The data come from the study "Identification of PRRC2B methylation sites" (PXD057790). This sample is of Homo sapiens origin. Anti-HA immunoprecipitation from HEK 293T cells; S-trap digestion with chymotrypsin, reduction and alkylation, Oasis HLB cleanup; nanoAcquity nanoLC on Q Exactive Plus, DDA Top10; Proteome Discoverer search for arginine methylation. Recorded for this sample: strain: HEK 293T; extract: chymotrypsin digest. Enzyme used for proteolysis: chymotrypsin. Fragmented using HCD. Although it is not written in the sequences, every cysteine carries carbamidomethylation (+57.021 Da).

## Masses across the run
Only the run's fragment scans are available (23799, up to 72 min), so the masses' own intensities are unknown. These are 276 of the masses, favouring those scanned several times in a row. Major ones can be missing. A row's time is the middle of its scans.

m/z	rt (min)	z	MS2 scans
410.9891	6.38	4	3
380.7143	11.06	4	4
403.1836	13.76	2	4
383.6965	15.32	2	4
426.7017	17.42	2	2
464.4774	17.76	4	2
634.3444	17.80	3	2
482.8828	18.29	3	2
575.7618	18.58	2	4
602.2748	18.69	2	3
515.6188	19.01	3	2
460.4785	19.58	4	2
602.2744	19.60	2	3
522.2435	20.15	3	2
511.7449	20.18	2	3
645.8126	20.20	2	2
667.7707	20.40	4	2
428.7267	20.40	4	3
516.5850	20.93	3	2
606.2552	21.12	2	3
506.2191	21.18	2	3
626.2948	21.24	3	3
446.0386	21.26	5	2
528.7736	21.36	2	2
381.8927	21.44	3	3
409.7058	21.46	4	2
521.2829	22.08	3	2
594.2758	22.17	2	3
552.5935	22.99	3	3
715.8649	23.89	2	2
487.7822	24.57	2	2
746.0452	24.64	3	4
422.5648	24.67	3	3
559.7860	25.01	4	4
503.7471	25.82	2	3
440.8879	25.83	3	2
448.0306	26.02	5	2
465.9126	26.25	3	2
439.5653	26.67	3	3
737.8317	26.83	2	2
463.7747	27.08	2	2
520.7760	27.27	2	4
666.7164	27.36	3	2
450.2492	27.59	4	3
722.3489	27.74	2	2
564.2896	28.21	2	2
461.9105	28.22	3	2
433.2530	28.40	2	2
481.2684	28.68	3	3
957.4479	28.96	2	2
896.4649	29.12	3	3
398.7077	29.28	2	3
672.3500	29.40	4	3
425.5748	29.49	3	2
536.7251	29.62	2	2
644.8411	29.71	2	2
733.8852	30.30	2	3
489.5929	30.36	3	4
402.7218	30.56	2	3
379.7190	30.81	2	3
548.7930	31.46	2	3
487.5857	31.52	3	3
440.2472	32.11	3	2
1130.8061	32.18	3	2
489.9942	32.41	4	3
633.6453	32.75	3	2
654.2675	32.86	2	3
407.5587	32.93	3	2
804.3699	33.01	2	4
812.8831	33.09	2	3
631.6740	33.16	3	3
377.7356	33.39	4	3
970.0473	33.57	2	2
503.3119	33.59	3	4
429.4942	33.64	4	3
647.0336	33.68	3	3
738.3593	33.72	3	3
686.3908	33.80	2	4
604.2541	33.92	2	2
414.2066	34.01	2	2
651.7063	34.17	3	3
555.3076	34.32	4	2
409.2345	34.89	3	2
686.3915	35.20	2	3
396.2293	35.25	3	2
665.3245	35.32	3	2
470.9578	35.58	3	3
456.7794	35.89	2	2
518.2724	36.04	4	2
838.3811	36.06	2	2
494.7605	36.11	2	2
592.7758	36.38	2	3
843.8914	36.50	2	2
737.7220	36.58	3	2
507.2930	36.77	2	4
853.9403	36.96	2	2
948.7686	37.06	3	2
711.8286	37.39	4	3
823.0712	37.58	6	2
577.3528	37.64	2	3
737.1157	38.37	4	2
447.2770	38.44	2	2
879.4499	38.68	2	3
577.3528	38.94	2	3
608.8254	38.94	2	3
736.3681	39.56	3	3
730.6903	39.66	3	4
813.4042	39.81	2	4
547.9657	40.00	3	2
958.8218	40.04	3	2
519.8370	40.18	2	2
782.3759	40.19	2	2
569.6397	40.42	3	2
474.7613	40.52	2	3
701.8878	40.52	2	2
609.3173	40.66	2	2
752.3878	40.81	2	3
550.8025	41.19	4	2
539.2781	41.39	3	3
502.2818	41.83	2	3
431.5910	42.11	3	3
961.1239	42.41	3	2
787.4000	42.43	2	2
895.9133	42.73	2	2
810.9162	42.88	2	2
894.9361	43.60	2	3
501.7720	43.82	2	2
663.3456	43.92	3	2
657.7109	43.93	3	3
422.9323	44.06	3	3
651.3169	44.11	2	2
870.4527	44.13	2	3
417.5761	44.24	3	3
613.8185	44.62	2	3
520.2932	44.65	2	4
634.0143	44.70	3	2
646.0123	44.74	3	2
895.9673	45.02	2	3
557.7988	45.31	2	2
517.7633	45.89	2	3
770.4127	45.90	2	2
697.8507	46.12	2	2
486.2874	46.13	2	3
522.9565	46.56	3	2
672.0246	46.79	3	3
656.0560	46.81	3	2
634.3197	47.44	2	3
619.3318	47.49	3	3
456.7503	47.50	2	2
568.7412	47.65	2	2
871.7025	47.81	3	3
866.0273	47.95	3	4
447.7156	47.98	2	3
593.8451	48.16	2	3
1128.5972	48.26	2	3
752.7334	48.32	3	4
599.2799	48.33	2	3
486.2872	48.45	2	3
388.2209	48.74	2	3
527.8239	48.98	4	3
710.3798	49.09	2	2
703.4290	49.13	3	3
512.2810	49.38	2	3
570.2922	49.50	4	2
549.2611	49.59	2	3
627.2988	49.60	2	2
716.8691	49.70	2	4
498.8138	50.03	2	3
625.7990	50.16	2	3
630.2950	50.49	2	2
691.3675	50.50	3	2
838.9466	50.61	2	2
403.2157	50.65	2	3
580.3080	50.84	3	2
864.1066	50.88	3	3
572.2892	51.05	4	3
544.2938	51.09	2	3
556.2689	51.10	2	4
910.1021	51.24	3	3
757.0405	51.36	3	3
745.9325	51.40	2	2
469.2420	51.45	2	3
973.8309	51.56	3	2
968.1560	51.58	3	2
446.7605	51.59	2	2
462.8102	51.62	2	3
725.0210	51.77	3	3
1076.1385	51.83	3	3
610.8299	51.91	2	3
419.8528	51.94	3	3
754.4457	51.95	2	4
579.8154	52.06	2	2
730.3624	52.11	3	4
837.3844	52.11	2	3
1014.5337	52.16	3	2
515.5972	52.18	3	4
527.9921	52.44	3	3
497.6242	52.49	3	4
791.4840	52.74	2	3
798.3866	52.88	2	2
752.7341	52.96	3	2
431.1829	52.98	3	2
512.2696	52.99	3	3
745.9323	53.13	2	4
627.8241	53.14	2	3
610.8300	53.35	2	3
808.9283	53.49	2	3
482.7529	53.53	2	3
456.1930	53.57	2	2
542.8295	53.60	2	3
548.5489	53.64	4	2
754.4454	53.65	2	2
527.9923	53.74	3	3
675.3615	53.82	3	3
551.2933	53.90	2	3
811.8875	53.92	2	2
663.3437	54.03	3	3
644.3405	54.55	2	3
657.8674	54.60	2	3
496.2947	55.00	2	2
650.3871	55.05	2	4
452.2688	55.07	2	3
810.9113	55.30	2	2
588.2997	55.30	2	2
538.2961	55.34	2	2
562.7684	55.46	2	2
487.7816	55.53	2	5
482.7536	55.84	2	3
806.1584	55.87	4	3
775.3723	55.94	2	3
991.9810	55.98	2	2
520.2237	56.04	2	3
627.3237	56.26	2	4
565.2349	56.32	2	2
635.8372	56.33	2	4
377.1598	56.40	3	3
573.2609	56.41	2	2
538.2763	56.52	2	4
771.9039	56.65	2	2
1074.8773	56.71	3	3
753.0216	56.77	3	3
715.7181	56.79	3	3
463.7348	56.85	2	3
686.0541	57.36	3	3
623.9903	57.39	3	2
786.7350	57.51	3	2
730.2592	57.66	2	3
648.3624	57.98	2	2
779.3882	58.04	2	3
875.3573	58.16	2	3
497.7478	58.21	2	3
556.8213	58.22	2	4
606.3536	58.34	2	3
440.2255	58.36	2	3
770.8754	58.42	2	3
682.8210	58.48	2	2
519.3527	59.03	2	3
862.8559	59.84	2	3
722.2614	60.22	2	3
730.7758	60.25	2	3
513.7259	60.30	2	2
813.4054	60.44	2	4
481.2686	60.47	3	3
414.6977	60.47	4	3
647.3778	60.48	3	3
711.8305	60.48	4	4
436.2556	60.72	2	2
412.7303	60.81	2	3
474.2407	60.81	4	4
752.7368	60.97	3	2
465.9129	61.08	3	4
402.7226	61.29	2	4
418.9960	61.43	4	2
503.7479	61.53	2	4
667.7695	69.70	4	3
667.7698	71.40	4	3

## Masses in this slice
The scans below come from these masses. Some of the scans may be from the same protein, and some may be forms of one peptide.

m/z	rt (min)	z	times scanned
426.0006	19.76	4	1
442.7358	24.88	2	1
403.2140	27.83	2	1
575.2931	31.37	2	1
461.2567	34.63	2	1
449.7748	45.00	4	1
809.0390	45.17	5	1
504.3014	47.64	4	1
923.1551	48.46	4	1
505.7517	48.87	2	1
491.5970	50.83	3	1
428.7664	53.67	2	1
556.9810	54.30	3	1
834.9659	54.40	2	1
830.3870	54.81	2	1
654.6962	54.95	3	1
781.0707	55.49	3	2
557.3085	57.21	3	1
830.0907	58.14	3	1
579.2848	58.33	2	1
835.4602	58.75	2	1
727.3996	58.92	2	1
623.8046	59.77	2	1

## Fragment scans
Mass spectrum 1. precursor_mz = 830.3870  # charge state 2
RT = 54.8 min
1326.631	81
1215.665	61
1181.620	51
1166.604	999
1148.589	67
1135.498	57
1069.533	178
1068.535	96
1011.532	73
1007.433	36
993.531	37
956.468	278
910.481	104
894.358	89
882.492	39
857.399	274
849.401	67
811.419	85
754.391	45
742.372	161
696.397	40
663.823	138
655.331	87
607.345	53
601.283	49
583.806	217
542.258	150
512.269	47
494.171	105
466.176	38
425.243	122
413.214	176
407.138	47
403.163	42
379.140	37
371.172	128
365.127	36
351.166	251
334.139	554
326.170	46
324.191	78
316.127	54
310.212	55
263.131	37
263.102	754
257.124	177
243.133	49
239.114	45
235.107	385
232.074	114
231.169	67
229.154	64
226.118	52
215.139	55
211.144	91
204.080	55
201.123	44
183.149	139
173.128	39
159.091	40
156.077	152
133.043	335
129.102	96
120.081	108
Proposed peptide: DFACPIVDSIEGVTH
Match probability: 0.99
Ion assignments: {"y1 +H": 156.077, "y2 +T": 257.124, "y4 +GV": 413.214, "y5 +E": 542.258, "y7 +SI": 742.372, "y8 +D": 857.399, "y9 +V": 956.468, "y11 +PI": 1166.604, "y11^2+": 583.806, "y12 +C": 1326.631, "y12^2+": 663.823, "b2 +DF": 263.102, "b3 +A": 334.139, "b4 +C": 494.171, "y2-18": 239.114, "y11-18": 1148.589, "b3-18": 316.127, "a2": 235.107, "a4": 466.176, "int(SI-28)": 173.128, "int(PI-28)": 183.149, "int(SI)": 201.123, "int(AC-28)": 204.080, "int(PI)": 211.144, "int(IE-28)": 215.139, "int(AC)": 232.074, "int(IE)": 243.133, "int(PIV)": 310.212, "int(CPI)": 371.172, "int(FAC)": 379.140, "int(PIVDS)": 512.269, "imm. F": 120.081, "imm. C(cam)": 133.043}

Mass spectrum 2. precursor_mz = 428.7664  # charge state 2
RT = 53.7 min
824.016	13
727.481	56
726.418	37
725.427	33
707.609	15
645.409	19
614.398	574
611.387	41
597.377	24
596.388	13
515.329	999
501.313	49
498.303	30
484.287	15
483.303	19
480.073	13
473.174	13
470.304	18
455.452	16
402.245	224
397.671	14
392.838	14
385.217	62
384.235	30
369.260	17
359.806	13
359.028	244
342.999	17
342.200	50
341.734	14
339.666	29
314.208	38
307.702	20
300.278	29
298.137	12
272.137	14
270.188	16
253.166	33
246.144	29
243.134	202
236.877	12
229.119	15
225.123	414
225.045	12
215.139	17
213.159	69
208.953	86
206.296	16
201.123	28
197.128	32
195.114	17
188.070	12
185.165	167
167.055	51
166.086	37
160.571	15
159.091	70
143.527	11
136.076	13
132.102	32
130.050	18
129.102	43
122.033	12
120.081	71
Proposed peptide: ELVIRNI
Match probability: 0.35
Lower-ranked matches: (+42.01)-SLVIRNL 0.25; (+42.01)-SLVLRNL 0.25
Ion assignments (top candidate): {"y1 +I": 132.102, "y2 +N": 246.144, "y3 +R": 402.245, "y4 +I": 515.329, "y5 +V": 614.398, "y5^2+": 307.702, "y6 +L": 727.481, "b2 +EL": 243.134, "b3 +V": 342.200, "b5 +IR": 611.387, "b6 +N": 725.427, "y2-17": 229.119, "y3-18": 384.235, "y3-17": 385.217, "y4-17": 498.303, "b2-18": 225.123, "a2": 215.139, "a3": 314.208, "int(LV-28)": 185.165, "int(LV)": 213.159, "int(VIR)": 369.260, "int(VIRN)": 483.303}

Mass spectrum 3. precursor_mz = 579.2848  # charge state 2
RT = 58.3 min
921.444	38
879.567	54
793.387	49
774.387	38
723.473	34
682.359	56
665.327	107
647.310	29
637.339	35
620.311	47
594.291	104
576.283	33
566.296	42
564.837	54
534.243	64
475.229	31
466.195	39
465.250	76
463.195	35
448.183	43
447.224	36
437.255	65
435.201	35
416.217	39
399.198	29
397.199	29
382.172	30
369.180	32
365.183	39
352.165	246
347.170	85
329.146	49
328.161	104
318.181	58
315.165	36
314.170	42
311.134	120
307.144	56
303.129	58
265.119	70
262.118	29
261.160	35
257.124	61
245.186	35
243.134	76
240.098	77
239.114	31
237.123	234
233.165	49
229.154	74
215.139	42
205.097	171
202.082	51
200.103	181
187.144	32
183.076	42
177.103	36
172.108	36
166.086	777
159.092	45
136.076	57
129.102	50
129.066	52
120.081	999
Proposed peptide: FGFLEAQQAF
Match probability: 0.99
Ion assignments: {"y1 +F": 166.086, "y2 +A": 237.123, "y3 +Q": 365.183, "b2 +FG": 205.097, "b3 +F": 352.165, "b4 +L": 465.250, "b5 +E": 594.291, "b6 +A": 665.327, "b7 +Q": 793.387, "b8 +Q": 921.444, "y3-18": 347.170, "y4-18": 475.229, "b5-18": 576.283, "a2": 177.103, "a4": 437.255, "a5": 566.296, "a6": 637.339, "int(AQ-28)": 172.108, "int(AQ)": 200.103, "int(LE-28)": 215.139, "int(FL-28)": 233.165, "int(LE)": 243.134, "int(QQ)": 257.124, "int(FL)": 261.160, "int(EAQ-18)": 311.134, "int(LEA)": 314.170, "int(GFL)": 318.181, "int(AQQ)": 328.161, "int(EAQ)": 329.146, "int(AQQA)": 399.198, "int(GFLE)": 447.224, "imm. F": 120.081}

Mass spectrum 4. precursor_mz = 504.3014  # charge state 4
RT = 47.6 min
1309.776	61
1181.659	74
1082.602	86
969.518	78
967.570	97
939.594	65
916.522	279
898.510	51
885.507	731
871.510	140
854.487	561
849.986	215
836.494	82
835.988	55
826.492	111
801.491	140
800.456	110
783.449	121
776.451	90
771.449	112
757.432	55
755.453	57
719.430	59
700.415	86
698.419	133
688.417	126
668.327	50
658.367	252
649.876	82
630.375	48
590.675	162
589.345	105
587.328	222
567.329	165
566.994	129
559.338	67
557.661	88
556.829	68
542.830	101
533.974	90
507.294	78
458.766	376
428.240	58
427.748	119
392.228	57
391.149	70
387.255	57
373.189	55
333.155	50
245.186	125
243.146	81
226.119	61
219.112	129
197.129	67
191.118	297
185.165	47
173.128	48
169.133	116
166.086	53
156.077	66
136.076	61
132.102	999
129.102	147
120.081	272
Proposed peptide: AFNKKVIDPVAPRYVALL
Match probability: 0.99
Ion assignments: {"y1 +L": 132.102, "y2 +L": 245.186, "b2 +AF": 219.112, "b3 +N": 333.155, "b5 +KK": 589.345, "b6 +V": 688.417, "b7 +I": 801.491, "b8 +D": 916.522, "b8^2+": 458.766, "b9^2+ +P": 507.294, "b10^2+ +V": 556.829, "b14^2+": 800.456, "b14^3+": 533.974, "b15^2+ +V": 849.986, "b15^3+": 566.994, "b16^2+ +A": 885.507, "b16^3+": 590.675, "b8-18": 898.510, "a2": 191.118, "int(PV-28)": 169.133, "int(PV)": 197.129, "int(NK)": 243.146, "int(PRYVA)": 587.328, "int(PRYVAL)": 700.415, "imm. F": 120.081, "imm. Y": 136.076, "b15^3+ 13C": 567.329}

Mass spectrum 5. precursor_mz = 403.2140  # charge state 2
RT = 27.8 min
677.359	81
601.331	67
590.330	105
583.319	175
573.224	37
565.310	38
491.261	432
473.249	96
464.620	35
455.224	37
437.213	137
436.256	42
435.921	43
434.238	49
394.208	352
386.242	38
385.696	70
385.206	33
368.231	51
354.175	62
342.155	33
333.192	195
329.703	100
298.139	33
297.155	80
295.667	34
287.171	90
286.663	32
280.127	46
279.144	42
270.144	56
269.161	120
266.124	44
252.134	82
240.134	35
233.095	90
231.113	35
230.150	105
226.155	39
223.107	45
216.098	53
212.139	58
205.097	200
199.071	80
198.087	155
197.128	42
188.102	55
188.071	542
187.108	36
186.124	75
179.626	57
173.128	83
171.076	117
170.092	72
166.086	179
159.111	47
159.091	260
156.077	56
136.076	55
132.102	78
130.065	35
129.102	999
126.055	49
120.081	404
Proposed peptide: QSVGTKW
Match probability: 0.99
Ion assignments: {"y1 +W": 205.097, "y2 +K": 333.192, "y3 +T": 434.238, "y4 +G": 491.261, "y5 +V": 590.330, "y5^2+": 295.667, "y6 +S": 677.359, "b2 +QS": 216.098, "b6": 601.331, "y4-18": 473.249, "y5-18^2+": 286.663, "b2-18": 198.087, "b2-17": 199.071, "b3-18": 297.155, "b3-17": 298.139, "b4-18": 354.175, "b5-18": 455.224, "b6-18": 583.319, "a2": 188.102, "a3": 287.171, "prec-18^2+": 394.208, "int(VGTK)": 386.242, "imm. W": 159.091}

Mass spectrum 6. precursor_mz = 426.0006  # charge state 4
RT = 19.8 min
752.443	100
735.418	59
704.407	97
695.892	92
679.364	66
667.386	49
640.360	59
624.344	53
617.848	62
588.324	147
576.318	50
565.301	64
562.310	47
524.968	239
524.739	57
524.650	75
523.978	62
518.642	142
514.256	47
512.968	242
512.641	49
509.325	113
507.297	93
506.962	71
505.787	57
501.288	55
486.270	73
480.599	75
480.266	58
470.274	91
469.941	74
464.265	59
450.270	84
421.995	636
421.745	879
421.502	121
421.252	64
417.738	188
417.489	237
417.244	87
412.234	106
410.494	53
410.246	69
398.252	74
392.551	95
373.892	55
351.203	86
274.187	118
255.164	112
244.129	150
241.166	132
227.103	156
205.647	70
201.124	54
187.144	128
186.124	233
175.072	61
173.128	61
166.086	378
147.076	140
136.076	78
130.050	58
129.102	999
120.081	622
Proposed peptide: KARVAPEKKQDVGKF
Match probability: 0.99
Ion assignments: {"y1 +F": 166.086, "y3 +GK": 351.203, "y4 +V": 450.270, "y5 +D": 565.301, "y10^2+": 588.324, "y10^3+": 392.551, "y13^3+ +RVA": 501.288, "y14^3+ +A": 524.968, "b7": 752.443, "b13^2+": 704.407, "b13^3+": 469.941, "b14^3+ +K": 512.641, "b5-17": 509.325, "b5-17^2+": 255.164, "b7-17": 735.418, "b11-17^2+": 617.848, "b12-17^2+": 667.386, "b13-17^2+": 695.892, "prec-18^4+": 421.502, "prec-17^4+": 421.745, "int(ARVA)": 398.252, "imm. F": 120.081, "prec-17^4+ 13C": 421.995, "b13^3+ 13C": 470.274}

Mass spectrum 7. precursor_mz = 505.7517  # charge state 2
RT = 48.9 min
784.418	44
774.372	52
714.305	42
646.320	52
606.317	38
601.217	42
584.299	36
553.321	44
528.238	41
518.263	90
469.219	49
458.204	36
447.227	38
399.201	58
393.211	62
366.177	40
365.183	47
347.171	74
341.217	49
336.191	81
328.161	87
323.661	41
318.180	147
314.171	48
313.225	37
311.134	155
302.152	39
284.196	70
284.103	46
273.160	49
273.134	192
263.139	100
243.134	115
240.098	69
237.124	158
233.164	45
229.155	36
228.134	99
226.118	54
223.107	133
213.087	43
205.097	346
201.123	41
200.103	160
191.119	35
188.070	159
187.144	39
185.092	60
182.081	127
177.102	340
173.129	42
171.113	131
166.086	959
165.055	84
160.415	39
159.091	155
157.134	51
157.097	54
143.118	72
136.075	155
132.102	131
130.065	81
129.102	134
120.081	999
Against scan 3, the neutral mass is about 147.07 Da lighter. Shared peaks include that scan's y1, y2 and y3. Shifted by that mass: that scan's b3 to 205.097 (b2 here), b4 to 318.180 (b3 here), b5 to 447.227 (b4 here), b6 to 518.263 (b5 here), b7 to 646.320 (b6 here).
Proposed peptide: GFLEAQQAF
Match probability: 0.98
Ion assignments: {"y1 +F": 166.086, "y2 +A": 237.124, "y3 +Q": 365.183, "b2 +GF": 205.097, "b3 +L": 318.180, "b4 +E": 447.227, "b5 +A": 518.263, "b6 +Q": 646.320, "b7 +Q": 774.372, "y3-18": 347.171, "a2": 177.102, "int(AQ)": 200.103, "int(LE)": 243.134, "int(LEA)": 314.171, "int(AQQ)": 328.161, "int(AQQA)": 399.201, "imm. F": 120.081}

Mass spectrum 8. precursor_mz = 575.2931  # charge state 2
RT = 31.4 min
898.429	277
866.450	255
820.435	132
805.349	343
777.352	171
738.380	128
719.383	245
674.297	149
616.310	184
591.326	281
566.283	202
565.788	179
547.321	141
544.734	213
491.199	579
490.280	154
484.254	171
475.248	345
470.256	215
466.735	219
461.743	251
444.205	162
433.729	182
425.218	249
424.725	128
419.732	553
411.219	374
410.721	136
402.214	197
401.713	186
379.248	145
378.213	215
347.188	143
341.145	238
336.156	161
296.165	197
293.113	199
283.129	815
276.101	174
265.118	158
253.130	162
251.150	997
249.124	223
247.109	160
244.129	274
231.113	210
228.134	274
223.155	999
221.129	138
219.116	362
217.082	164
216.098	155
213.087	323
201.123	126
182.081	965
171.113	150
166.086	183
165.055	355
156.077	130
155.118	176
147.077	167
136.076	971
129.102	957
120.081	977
Proposed peptide: HIKPDQFTY isolated at M+1
Match probability: 0.99
Ion assignments: {"y1 +Y": 182.081, "y2 +T": 283.129, "y7": 898.429, "b2 +HI": 251.150, "b3 +K": 379.248, "b5 +PD": 591.326, "b5^2+": 296.165, "b6 +Q": 719.383, "b7 +F": 866.450, "b7^2+": 433.729, "b8^2+ +T": 484.254, "y2-18": 265.118, "b7-18^2+": 424.725, "b7-17^2+": 425.218, "b8-18^2+": 475.248, "a2": 223.155, "prec-18^2+": 565.788, "prec-17^2+": 566.283, "int(PD)": 213.087, "int(FT-28)": 221.129, "int(FT-18)": 231.113, "int(FT)": 249.124, "int(PDQ)": 341.145, "imm. F": 120.081, "imm. Y": 136.076}

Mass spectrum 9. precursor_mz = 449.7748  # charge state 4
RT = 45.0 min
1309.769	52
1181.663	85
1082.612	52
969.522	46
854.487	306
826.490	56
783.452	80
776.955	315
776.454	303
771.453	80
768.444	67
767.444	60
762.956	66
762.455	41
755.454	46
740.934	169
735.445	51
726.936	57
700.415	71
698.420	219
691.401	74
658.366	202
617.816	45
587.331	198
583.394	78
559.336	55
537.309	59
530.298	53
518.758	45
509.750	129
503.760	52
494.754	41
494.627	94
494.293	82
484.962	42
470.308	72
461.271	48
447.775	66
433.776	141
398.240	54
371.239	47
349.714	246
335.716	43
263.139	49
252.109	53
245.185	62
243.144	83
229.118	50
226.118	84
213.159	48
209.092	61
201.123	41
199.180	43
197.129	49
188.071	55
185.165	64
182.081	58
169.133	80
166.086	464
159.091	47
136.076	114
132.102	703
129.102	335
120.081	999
Relative to scan 4, this peptide measures about 218.11 Da lighter. The peaks in common include scan 4's y1 and y2. Moved by the same mass, divided by the ion's charge: that scan's b5 to 371.239 (b3 here), b6 to 470.308 (b4 here), b7 to 583.394 (b5 here), b8 to 698.420 (b6 here), b8^2+ to 349.714 (b6^2+ here).
Proposed peptide: NKKVIDPVAPRYVALL
Match probability: 0.99
Ion assignments: {"y1 +L": 132.102, "y2 +L": 245.185, "b2 +NK": 243.144, "b3 +K": 371.239, "b4 +V": 470.308, "b5 +I": 583.394, "b6 +D": 698.420, "b6^2+": 349.714, "b7^2+ +P": 398.240, "b8^2+ +V": 447.775, "b12^2+": 691.401, "b12^3+": 461.271, "b13^2+ +V": 740.934, "b13^3+": 494.293, "b14^2+ +A": 776.454, "b2-17": 226.118, "b14-18^2+": 767.444, "int(PRYVA)": 587.331, "int(PRYVAL)": 700.415, "imm. Y": 136.076, "b13^3+ 13C": 494.627, "b14^2+ 13C": 776.955}

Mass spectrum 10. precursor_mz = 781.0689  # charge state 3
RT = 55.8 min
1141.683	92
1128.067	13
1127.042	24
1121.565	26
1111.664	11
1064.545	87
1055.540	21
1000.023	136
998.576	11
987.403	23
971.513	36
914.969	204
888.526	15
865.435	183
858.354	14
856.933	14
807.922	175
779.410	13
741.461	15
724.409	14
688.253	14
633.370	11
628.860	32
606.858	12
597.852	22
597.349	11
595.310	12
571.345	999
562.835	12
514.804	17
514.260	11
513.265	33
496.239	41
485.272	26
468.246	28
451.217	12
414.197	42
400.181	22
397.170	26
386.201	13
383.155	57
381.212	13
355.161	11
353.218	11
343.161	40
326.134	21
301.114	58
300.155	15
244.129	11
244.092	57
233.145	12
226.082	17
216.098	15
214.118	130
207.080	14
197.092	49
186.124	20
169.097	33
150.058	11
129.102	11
Proposed peptide: VNEGLVDGWDDPRFPTVRGVL
Match probability: 0.99
Ion assignments: {"y7": 741.461, "y8 +F": 888.526, "y10 +PR": 1141.683, "y10^2+": 571.345, "y11^2+ +D": 628.860, "y13^2+ +WD": 779.410, "y14^2+ +G": 807.922, "y15^2+ +D": 865.435, "y16^2+ +V": 914.969, "y17^2+ +L": 971.513, "y18^2+ +G": 1000.023, "y19^2+ +E": 1064.545, "y20^2+ +N": 1121.565, "b2 +VN": 214.118, "b3 +E": 343.161, "b4 +G": 400.181, "b5 +L": 513.265, "y10-17^2+": 562.835, "y19-18^2+": 1055.540, "b2-17": 197.092, "b3-17": 326.134, "b4-17": 383.155, "b5-17": 496.239, "b6-17": 595.310, "a2": 186.124, "a5": 485.272, "int(NE-28)": 216.098, "int(NE-18)": 226.082, "int(NE)": 244.092, "int(EGL)": 300.155, "int(NEG)": 301.114, "int(NEGL)": 414.197}

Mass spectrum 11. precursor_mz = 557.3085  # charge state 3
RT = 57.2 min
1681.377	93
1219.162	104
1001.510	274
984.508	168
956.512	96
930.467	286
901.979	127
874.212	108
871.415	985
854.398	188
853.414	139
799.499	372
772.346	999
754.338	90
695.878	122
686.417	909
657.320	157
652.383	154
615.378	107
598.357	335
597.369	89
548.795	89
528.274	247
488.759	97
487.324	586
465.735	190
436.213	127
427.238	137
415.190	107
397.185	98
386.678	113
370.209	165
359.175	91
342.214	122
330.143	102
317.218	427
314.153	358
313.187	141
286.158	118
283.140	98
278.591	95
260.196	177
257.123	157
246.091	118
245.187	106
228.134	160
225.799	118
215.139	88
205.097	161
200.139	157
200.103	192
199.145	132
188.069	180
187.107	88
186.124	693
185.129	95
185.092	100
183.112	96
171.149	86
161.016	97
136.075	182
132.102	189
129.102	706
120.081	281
Proposed peptide: N(+0.98)GKNIEDVIAQGIGKL
Match probability: 0.80
Lower-ranked matches: NGKN(+0.98)IEDVIAQGIGKL 0.15
Same sequence; the site is what is uncertain.
Ion assignments (top candidate): {"y1 +L": 132.102, "y2 +K": 260.196, "y3 +G": 317.218, "y5 +GI": 487.324, "y6 +Q": 615.378, "y7 +A": 686.417, "y8 +I": 799.499, "b4": 415.190, "b5 +I": 528.274, "b6 +E": 657.320, "b7 +D": 772.346, "b7^2+": 386.678, "b8 +V": 871.415, "b8^2+": 436.213, "b9 +I": 984.508, "y6-17": 598.357, "b3-18": 283.140, "b4-18": 397.185, "b7-18": 754.338, "b8-18": 853.414, "b8-17": 854.398, "int(IA)": 185.129, "int(GK)": 186.124, "int(AQ)": 200.103, "int(NI-28)": 200.139, "int(NI)": 228.134, "int(AQG)": 257.123, "int(IAQ)": 313.187, "int(IAQG)": 370.209}

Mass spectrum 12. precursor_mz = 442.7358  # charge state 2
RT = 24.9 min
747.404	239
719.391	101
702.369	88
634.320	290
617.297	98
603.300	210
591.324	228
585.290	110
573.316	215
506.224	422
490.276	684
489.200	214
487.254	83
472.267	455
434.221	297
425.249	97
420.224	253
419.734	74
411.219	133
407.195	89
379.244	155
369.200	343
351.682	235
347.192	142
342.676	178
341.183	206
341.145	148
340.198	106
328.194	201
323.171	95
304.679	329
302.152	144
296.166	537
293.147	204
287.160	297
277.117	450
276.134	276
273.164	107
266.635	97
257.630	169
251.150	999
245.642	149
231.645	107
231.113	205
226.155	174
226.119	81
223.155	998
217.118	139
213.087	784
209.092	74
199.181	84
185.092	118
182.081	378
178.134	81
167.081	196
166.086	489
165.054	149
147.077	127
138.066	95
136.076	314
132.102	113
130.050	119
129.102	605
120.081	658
Proposed peptide: HIKPDQF
Match probability: 0.95
Ion assignments: {"y1 +F": 166.086, "y4 +PDQ": 506.224, "y5 +K": 634.320, "y6 +I": 747.404, "b2 +HI": 251.150, "b3 +K": 379.244, "b5 +PD": 591.324, "b5^2+": 296.166, "y2-18": 276.134, "y2-17": 277.117, "y4-17": 489.200, "y5-17": 617.297, "b5-18": 573.316, "b5-18^2+": 287.160, "b6-17^2+": 351.682, "a2": 223.155, "prec-17^2+": 434.221, "int(PD-28)": 185.092, "int(PD)": 213.087, "int(KP)": 226.155, "int(PDQ)": 341.145, "int(KPD)": 341.183, "imm. F": 120.081}

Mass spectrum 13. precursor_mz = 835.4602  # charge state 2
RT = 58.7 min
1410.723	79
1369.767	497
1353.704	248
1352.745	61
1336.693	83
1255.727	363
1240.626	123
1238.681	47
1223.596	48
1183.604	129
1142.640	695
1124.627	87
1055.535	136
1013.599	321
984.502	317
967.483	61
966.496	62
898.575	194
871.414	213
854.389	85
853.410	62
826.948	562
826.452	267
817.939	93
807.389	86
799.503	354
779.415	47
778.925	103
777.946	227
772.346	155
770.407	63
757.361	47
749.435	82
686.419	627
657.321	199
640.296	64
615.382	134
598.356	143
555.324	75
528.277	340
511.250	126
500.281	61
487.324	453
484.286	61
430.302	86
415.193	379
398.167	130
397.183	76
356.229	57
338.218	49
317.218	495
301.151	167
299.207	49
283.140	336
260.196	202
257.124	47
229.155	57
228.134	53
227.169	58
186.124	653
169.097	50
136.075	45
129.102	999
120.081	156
Proposed peptide: N(+0.98)GKNIEDVIAQGIGKL
Match probability: 0.99
Ion assignments: {"y2 +KL": 260.196, "y3 +G": 317.218, "y4 +I": 430.302, "y5 +G": 487.324, "y6 +Q": 615.382, "y7 +A": 686.419, "y8 +I": 799.503, "y9 +V": 898.575, "y10 +D": 1013.599, "y11 +E": 1142.640, "y12 +I": 1255.727, "y13 +N": 1369.767, "y14^2+ +K": 749.435, "y15^2+ +G": 777.946, "b3 +N(+0.98)GK": 301.151, "b4 +N": 415.193, "b5 +I": 528.277, "b6 +E": 657.321, "b7 +D": 772.346, "b8 +V": 871.414, "b9 +I": 984.502, "b10 +A": 1055.535, "b11 +Q": 1183.604, "b12 +G": 1240.626, "b13 +I": 1353.704, "b14 +G": 1410.723, "y3-18": 299.207, "y6-17": 598.356, "y11-18": 1124.627, "y13-17": 1352.745, "b3-18": 283.140, "b4-18": 397.183, "b4-17": 398.167, "b5-17": 511.250, "b6-17": 640.296, "b8-18": 853.410, "b8-17": 854.389, "b9-18": 966.496, "b12-17": 1223.596, "a5": 500.281, "prec-18^2+": 826.452, "prec-17^2+": 826.948, "int(GK)": 186.124, "int(NI)": 228.134, "int(AQG)": 257.124, "int(KNI)": 356.229}

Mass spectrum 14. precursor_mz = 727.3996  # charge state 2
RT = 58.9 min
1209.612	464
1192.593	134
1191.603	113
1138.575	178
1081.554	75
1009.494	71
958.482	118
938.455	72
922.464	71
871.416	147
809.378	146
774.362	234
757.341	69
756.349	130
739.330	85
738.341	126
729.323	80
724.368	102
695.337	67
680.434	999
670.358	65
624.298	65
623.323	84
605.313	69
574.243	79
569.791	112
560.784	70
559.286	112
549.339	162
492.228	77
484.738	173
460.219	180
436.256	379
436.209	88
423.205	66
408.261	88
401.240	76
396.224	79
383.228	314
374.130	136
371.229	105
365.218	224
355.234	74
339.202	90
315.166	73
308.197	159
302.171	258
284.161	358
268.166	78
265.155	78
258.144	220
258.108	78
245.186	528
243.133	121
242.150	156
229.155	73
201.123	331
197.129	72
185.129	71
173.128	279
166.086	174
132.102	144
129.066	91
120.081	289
Proposed peptide: SLTVNSGDPPLGALL
Match probability: 0.99
Ion assignments: {"y1 +L": 132.102, "y2 +L": 245.186, "y7": 680.434, "b2 +SL": 201.123, "b3 +T": 302.171, "b4 +V": 401.240, "b8": 774.362, "b9 +P": 871.416, "b11 +PL": 1081.554, "b12 +G": 1138.575, "b13 +A": 1209.612, "y4-18": 355.234, "b3-18": 284.161, "b4-18": 383.228, "b8-18": 756.349, "b8-17": 757.341, "b13-18": 1191.603, "b13-17": 1192.593, "a2": 173.128, "int(GA)": 129.066, "int(AL)": 185.129, "int(LGA)": 242.150, "int(PLG)": 268.166, "int(PPL)": 308.197, "int(TVN)": 315.166, "int(PLGA)": 339.202, "int(PPLG)": 365.218, "int(NSGD)": 374.130, "int(PPLGA)": 436.256, "int(PPLGAL)": 549.339}

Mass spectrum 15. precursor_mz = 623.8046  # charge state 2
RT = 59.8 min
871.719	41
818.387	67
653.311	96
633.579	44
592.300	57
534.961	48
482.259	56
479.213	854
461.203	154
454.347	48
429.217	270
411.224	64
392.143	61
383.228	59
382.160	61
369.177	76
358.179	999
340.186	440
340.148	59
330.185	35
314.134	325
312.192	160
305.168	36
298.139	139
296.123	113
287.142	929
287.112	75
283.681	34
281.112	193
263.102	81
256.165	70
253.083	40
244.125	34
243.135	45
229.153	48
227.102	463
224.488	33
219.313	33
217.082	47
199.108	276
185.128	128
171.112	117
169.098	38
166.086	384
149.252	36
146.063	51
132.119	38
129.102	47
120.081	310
Proposed peptide: (+42.01)-MIAAPEIPTDF
Match probability: 0.99
Ion assignments: {"y1 +F": 166.086, "y2 +D": 281.112, "y3 +T": 382.160, "y4 +P": 479.213, "y5 +I": 592.300, "y7 +PE": 818.387, "b2 +(+42.01)-MI": 287.142, "b3 +A": 358.179, "b4 +A": 429.217, "y2-18": 263.102, "y4-18": 461.203, "a1": 146.063, "a3": 330.185, "int(AP)": 169.098, "int(PT-28)": 171.112, "int(IA)": 185.128, "int(PT)": 199.108, "int(TD)": 217.082, "int(PE)": 227.102, "int(EI)": 243.135, "int(IAA)": 256.165, "int(PTD-18)": 296.123, "int(APE)": 298.139, "int(IPT)": 312.192, "int(PTD)": 314.134, "int(PEI)": 340.186, "int(AAPE)": 369.177, "int(APEI)": 411.224, "int(PEIPTD)": 653.311, "imm. F": 120.081}

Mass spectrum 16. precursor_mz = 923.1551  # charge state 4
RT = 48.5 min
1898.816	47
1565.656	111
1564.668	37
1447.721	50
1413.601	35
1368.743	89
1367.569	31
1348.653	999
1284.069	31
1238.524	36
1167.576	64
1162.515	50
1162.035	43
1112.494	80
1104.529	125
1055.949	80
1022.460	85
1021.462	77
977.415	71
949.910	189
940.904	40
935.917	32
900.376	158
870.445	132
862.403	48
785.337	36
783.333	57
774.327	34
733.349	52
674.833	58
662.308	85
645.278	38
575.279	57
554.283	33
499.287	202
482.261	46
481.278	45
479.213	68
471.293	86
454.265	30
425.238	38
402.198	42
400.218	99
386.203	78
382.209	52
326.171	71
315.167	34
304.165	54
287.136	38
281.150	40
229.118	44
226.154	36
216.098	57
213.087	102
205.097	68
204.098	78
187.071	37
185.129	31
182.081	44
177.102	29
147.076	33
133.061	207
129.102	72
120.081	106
Proposed peptide: DSKAPKPEDIDEEDDDVPDLVENFDEASKNEAN
Match probability: 0.90
Ion assignments: {"y1 +N": 133.061, "y2 +A": 204.098, "y5 +KNE": 575.279, "y6 +S": 662.308, "y7 +A": 733.349, "y9 +DE": 977.415, "y11 +NF": 1238.524, "y12 +E": 1367.569, "b4": 402.198, "b16^2+": 900.376, "b17 +V": 1898.816, "b17^2+": 949.910, "b19^2+ +PD": 1055.949, "b20^2+ +L": 1112.494, "b21^2+ +V": 1162.035, "y2-17": 187.071, "y6-17": 645.278, "b17-18^2+": 940.904, "int(PDL)": 326.171, "int(VPDL)": 425.238, "int(PDLVE)": 554.283, "imm. F": 120.081}

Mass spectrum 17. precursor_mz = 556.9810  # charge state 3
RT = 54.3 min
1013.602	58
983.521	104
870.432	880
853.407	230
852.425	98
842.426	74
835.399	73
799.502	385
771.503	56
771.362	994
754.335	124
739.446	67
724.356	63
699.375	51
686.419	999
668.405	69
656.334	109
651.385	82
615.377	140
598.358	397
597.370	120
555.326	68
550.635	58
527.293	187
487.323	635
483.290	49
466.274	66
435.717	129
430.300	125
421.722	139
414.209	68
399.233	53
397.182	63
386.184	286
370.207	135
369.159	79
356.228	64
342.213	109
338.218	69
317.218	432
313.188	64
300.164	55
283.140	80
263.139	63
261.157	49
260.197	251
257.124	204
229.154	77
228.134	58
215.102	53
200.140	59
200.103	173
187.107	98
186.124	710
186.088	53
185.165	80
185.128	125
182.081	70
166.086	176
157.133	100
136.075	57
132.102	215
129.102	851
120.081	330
Against scan 13, this peptide measures about 0.98 Da lighter. Shared peaks include that scan's y2, y3, y4, y5, y6, y7, y8 and y10. Moved by the same mass: scan 13's b3 to 300.164, b4 to 414.209, b5 to 527.293, b6 to 656.334, b7 to 771.362.
Proposed peptide: NGKNIEDVIAQGIGKL
Match probability: 0.99
Ion assignments: {"y1 +L": 132.102, "y2 +K": 260.197, "y3 +G": 317.218, "y4 +I": 430.300, "y5 +G": 487.323, "y6 +Q": 615.377, "y7 +A": 686.419, "y8 +I": 799.502, "y10 +DV": 1013.602, "b3 +NGK": 300.164, "b4 +N": 414.209, "b5 +I": 527.293, "b6 +E": 656.334, "b7 +D": 771.362, "b7^2+": 386.184, "b8 +V": 870.432, "b8^2+": 435.717, "b9 +I": 983.521, "y6-17": 598.358, "b3-17": 283.140, "b4-17": 397.182, "b7-17": 754.335, "b8-18": 852.425, "b8-17": 853.407, "int(IA-28)": 157.133, "int(IA)": 185.128, "int(QG)": 186.088, "int(GK)": 186.124, "int(DV-28)": 187.107, "int(AQ)": 200.103, "int(NI-28)": 200.140, "int(DV)": 215.102, "int(NI)": 228.134, "int(AQG)": 257.124, "int(IAQ)": 313.188, "int(KNI)": 356.228, "int(IAQG)": 370.207}

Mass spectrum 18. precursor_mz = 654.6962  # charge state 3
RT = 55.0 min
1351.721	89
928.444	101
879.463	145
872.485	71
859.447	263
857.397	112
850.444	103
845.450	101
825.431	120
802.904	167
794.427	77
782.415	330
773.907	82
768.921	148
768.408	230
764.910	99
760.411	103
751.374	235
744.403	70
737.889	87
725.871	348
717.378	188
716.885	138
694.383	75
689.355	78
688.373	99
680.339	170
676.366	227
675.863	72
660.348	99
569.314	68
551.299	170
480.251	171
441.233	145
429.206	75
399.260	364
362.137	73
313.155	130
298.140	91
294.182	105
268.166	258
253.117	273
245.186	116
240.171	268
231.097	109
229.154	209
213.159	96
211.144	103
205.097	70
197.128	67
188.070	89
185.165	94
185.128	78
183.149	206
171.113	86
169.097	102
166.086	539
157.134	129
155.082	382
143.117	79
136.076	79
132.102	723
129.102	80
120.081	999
Proposed peptide: AITGHAEAKPITEMLPGIL
Match probability: 0.99
Ion assignments: {"y1 +L": 132.102, "y2 +I": 245.186, "y4 +PG": 399.260, "b2 +AI": 185.128, "b5 +TGH": 480.251, "b6 +A": 551.299, "b7 +E": 680.339, "b8 +A": 751.374, "b9 +K": 879.463, "b13^2+": 660.348, "b14^2+ +M": 725.871, "b15^2+ +L": 782.415, "b17^2+ +PG": 859.447, "b3-18": 268.166, "b15-17^2+": 773.907, "b17-18^2+": 850.444, "a2": 157.134, "int(TEM)": 362.137, "int(PITE)": 441.233}

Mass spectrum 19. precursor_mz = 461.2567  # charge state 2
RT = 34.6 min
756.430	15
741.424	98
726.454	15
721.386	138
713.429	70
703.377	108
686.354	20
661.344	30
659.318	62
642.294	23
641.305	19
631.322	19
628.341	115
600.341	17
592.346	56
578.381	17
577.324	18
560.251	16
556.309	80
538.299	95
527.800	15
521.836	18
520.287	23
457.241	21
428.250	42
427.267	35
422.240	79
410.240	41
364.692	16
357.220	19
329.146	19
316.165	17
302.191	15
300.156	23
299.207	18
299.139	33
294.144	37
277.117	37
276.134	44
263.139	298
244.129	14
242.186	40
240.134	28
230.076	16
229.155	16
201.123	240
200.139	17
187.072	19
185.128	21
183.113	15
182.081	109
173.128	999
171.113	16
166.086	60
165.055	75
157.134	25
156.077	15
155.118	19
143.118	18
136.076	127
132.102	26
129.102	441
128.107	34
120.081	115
Proposed peptide: TVEGLKQF
Match probability: 0.99
Ion assignments: {"y1 +F": 166.086, "y2 +Q": 294.144, "y3 +K": 422.240, "y5 +GL": 592.346, "y6 +E": 721.386, "b2 +TV": 201.123, "b7": 756.430, "y2-18": 276.134, "y2-17": 277.117, "y6-18": 703.377, "b2-18": 183.113, "a2": 173.128, "int(GL-28)": 143.118, "int(GL)": 171.113, "int(EG)": 187.072, "int(LK)": 242.186, "int(GLK)": 299.207, "int(EGL)": 300.156, "int(GLKQ)": 427.267, "int(EGLK)": 428.250, "imm. F": 120.081}

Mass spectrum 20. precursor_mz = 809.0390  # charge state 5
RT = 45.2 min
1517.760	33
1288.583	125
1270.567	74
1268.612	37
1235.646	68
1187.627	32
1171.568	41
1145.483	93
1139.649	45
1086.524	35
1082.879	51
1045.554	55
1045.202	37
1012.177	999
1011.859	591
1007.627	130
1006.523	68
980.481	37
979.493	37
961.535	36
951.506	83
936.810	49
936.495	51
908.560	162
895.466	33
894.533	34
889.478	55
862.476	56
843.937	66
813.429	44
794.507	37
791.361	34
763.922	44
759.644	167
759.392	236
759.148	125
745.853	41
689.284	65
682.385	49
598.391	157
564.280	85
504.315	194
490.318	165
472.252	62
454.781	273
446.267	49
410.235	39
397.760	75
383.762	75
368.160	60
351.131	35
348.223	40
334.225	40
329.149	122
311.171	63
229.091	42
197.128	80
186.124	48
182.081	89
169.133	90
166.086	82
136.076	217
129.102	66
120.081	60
Proposed peptide: KKEVIPVNVPEAQEEMKEVAKHPKNPEVGLKPVWY isolated at M+1
Match probability: 0.85
Ion assignments: {"y1 +Y": 182.081, "y2 +W": 368.160, "y4 +PV": 564.280, "y7 +GLK": 862.476, "y8 +V": 961.535, "y10 +PE": 1187.627, "y13^2+ +PKN": 763.922, "y24^3+": 936.495, "y25^3+ +E": 979.493, "y26^3+ +P": 1011.859, "y28^3+ +NV": 1082.879, "b2^2+ +KK": 129.102, "b5 +EVI": 598.391, "b6^2+ +P": 348.223, "b7 +V": 794.507, "b7^2+": 397.760, "b8 +N": 908.560, "b8^2+": 454.781, "b9 +V": 1007.627, "b9^2+": 504.315, "b8-17^2+": 446.267, "int(PVN)": 311.171, "imm. Y": 136.076}

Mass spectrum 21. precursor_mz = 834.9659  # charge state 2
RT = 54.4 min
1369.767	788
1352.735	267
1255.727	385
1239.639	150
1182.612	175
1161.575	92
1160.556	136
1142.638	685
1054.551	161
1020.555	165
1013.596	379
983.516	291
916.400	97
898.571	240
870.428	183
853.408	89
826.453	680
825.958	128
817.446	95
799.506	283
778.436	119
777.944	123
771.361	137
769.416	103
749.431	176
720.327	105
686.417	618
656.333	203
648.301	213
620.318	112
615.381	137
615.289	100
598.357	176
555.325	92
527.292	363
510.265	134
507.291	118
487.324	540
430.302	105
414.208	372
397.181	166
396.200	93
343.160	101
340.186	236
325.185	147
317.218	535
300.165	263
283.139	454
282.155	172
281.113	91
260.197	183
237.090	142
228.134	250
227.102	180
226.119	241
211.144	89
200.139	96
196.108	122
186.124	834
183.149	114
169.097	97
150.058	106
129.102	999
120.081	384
Same neutral mass as scan 17, at another charge and at about the same time. Shared peaks include that scan's y2, y3, y4, y5, y6, y7, y8 and y10.
Proposed peptide: NGKNIEDVIAQGIGKL
Match probability: 0.99
Ion assignments: {"y2 +KL": 260.197, "y3 +G": 317.218, "y4 +I": 430.302, "y5 +G": 487.324, "y6 +Q": 615.381, "y7 +A": 686.417, "y8 +I": 799.506, "y9 +V": 898.571, "y10 +D": 1013.596, "y11 +E": 1142.638, "y12 +I": 1255.727, "y13 +N": 1369.767, "y14^2+ +K": 749.431, "y15^2+ +G": 777.944, "b3 +NGK": 300.165, "b4 +N": 414.208, "b5 +I": 527.292, "b6 +E": 656.333, "b7 +D": 771.361, "b8 +V": 870.428, "b9 +I": 983.516, "b10 +A": 1054.551, "b11 +Q": 1182.612, "b12 +G": 1239.639, "b12^2+": 620.318, "b15^2+ +IGK": 769.416, "y6-17": 598.357, "b3-18": 282.155, "b3-17": 283.139, "b4-18": 396.200, "b4-17": 397.181, "b5-17": 510.265, "b8-17": 853.408, "prec-18^2+": 825.958, "prec-17^2+": 826.453, "int(GK)": 186.124, "int(NI-28)": 200.139, "int(NI)": 228.134}

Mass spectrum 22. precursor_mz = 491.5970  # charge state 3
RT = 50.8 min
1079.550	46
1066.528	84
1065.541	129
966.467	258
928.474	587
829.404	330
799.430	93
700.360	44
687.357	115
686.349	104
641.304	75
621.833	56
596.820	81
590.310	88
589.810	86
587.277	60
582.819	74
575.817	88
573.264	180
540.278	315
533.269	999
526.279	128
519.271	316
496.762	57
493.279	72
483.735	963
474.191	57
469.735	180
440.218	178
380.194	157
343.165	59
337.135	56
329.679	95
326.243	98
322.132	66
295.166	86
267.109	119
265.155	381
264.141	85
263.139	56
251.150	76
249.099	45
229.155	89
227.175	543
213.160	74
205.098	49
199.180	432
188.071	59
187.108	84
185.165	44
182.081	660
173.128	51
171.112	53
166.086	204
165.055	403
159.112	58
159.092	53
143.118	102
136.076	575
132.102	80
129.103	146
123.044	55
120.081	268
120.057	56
Proposed peptide: VSDRDILEHIIY
Match probability: 0.99
Ion assignments: {"y1 +Y": 182.081, "y2 +I": 295.166, "y11^2+": 687.357, "b2 +VS": 187.108, "b5 +DRD": 573.264, "b6 +I": 686.349, "b7 +L": 799.430, "b8 +E": 928.474, "b9 +H": 1065.541, "b9^2+": 533.269, "b10^2+ +I": 589.810, "a2": 159.112, "int(LEH)": 380.194, "int(SDRD)": 474.191, "int(ILEH)": 493.279, "imm. Y": 136.076, "b10^2+ 13C": 590.310}

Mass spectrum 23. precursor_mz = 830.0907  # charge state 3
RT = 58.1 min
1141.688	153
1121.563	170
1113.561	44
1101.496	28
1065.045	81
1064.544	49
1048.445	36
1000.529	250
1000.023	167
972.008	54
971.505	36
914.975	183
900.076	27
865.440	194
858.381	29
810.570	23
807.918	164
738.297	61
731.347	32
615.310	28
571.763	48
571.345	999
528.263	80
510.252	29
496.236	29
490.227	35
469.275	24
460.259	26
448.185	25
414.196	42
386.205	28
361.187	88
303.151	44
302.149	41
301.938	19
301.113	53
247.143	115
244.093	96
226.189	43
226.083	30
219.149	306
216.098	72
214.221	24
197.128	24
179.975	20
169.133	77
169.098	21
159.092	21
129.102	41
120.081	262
Compared with scan 10, the neutral mass is about 147.07 Da heavier. Recurring here: scan 10's y10^2+, y14^2+, y15^2+, y16^2+, y17^2+, y18^2+, y19^2+ and y20^2+. Shifted by that mass: that scan's b2 to 361.187 (b3 here), b3 to 490.227 (b4 here).
Proposed peptide: FVNEGLVDGWDDPRFPTVRGVL
Match probability: 0.90
Ion assignments: {"y10": 1141.688, "y10^2+": 571.345, "y14^2+": 807.918, "y15^2+ +D": 865.440, "y16^2+ +V": 914.975, "y17^2+ +L": 971.505, "y18^2+ +G": 1000.023, "y19^2+ +E": 1064.544, "y20^2+ +N": 1121.563, "b2 +FV": 247.143, "b3 +N": 361.187, "b4 +E": 490.227, "a2": 219.149, "int(NE-28)": 216.098, "int(NE-18)": 226.083, "int(NE)": 244.093, "int(NEG)": 301.113, "int(NEGL)": 414.196, "imm. F": 120.081, "imm. W": 159.092, "y17^2+ 13C": 972.008, "y18^2+ 13C": 1000.529, "y19^2+ 13C": 1065.045}

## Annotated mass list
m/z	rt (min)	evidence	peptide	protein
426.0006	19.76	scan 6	KARVAPEKKQDVGKF	EPRS1
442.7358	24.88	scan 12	HIKPDQF	EPRS1
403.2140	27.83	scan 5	QSVGTKW	EPRS1
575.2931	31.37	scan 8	HIKPDQFTY isolated at M+1	EPRS1
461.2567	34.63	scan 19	TVEGLKQF	EPRS1
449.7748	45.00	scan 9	NKKVIDPVAPRYVALL	EPRS1
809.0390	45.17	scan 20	KKEVIPVNVPEAQEEMKEVAKHPKNPEVGLKPVWY isolated at M+1	EPRS1
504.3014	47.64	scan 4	AFNKKVIDPVAPRYVALL	EPRS1
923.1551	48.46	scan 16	DSKAPKPEDIDEEDDDVPDLVENFDEASKNEAN	BTF3L4
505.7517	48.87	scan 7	GFLEAQQAF	EPRS1
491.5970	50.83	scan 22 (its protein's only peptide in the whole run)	VSDRDILEHIIY	POLR2B (rests on one peptide)
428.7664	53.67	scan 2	ELVIRNI (only a guess)	-
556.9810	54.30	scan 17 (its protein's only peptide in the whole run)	NGKNIEDVIAQGIGKL	RPLP2 (rests on one peptide)
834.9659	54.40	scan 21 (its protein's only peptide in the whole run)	NGKNIEDVIAQGIGKL	RPLP2 (rests on one peptide)
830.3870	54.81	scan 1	DFACPIVDSIEGVTH	EPRS1
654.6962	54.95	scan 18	AITGHAEAKPITEMLPGIL	BTF3L4
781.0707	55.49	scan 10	VNEGLVDGWDDPRFPTVRGVL	EPRS1
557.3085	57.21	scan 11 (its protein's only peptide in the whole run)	N(+0.98)GKNIEDVIAQGIGKL (site uncertain)	RPLP2 (rests on one peptide)
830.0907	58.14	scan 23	FVNEGLVDGWDDPRFPTVRGVL	EPRS1
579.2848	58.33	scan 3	FGFLEAQQAF	EPRS1
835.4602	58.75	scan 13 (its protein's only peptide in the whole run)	N(+0.98)GKNIEDVIAQGIGKL	RPLP2 (rests on one peptide)
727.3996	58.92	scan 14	SLTVNSGDPPLGALL	EPRS1
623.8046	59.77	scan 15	(+42.01)-MIAAPEIPTDF	STAG2

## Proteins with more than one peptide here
- Scans 1, 3, 4, 5, 6, 7, 8, 9, 10, 12, 14, 19, 20 and 23: 14 peptides of Bifunctional glutamate/proline--tRNA ligase (EPRS1, P07814). These scans cover residues 5-19, 151-167, 173-187, 260-268, 378-392, 441-462, 467-474 and 494-546 of its 1512 residues.
- Scans 16 and 18: 2 peptides of Transcription factor BTF3 homolog 4 (BTF3L4, Q96K17). These scans cover residues 84-102 and 126-158 of its 158 residues.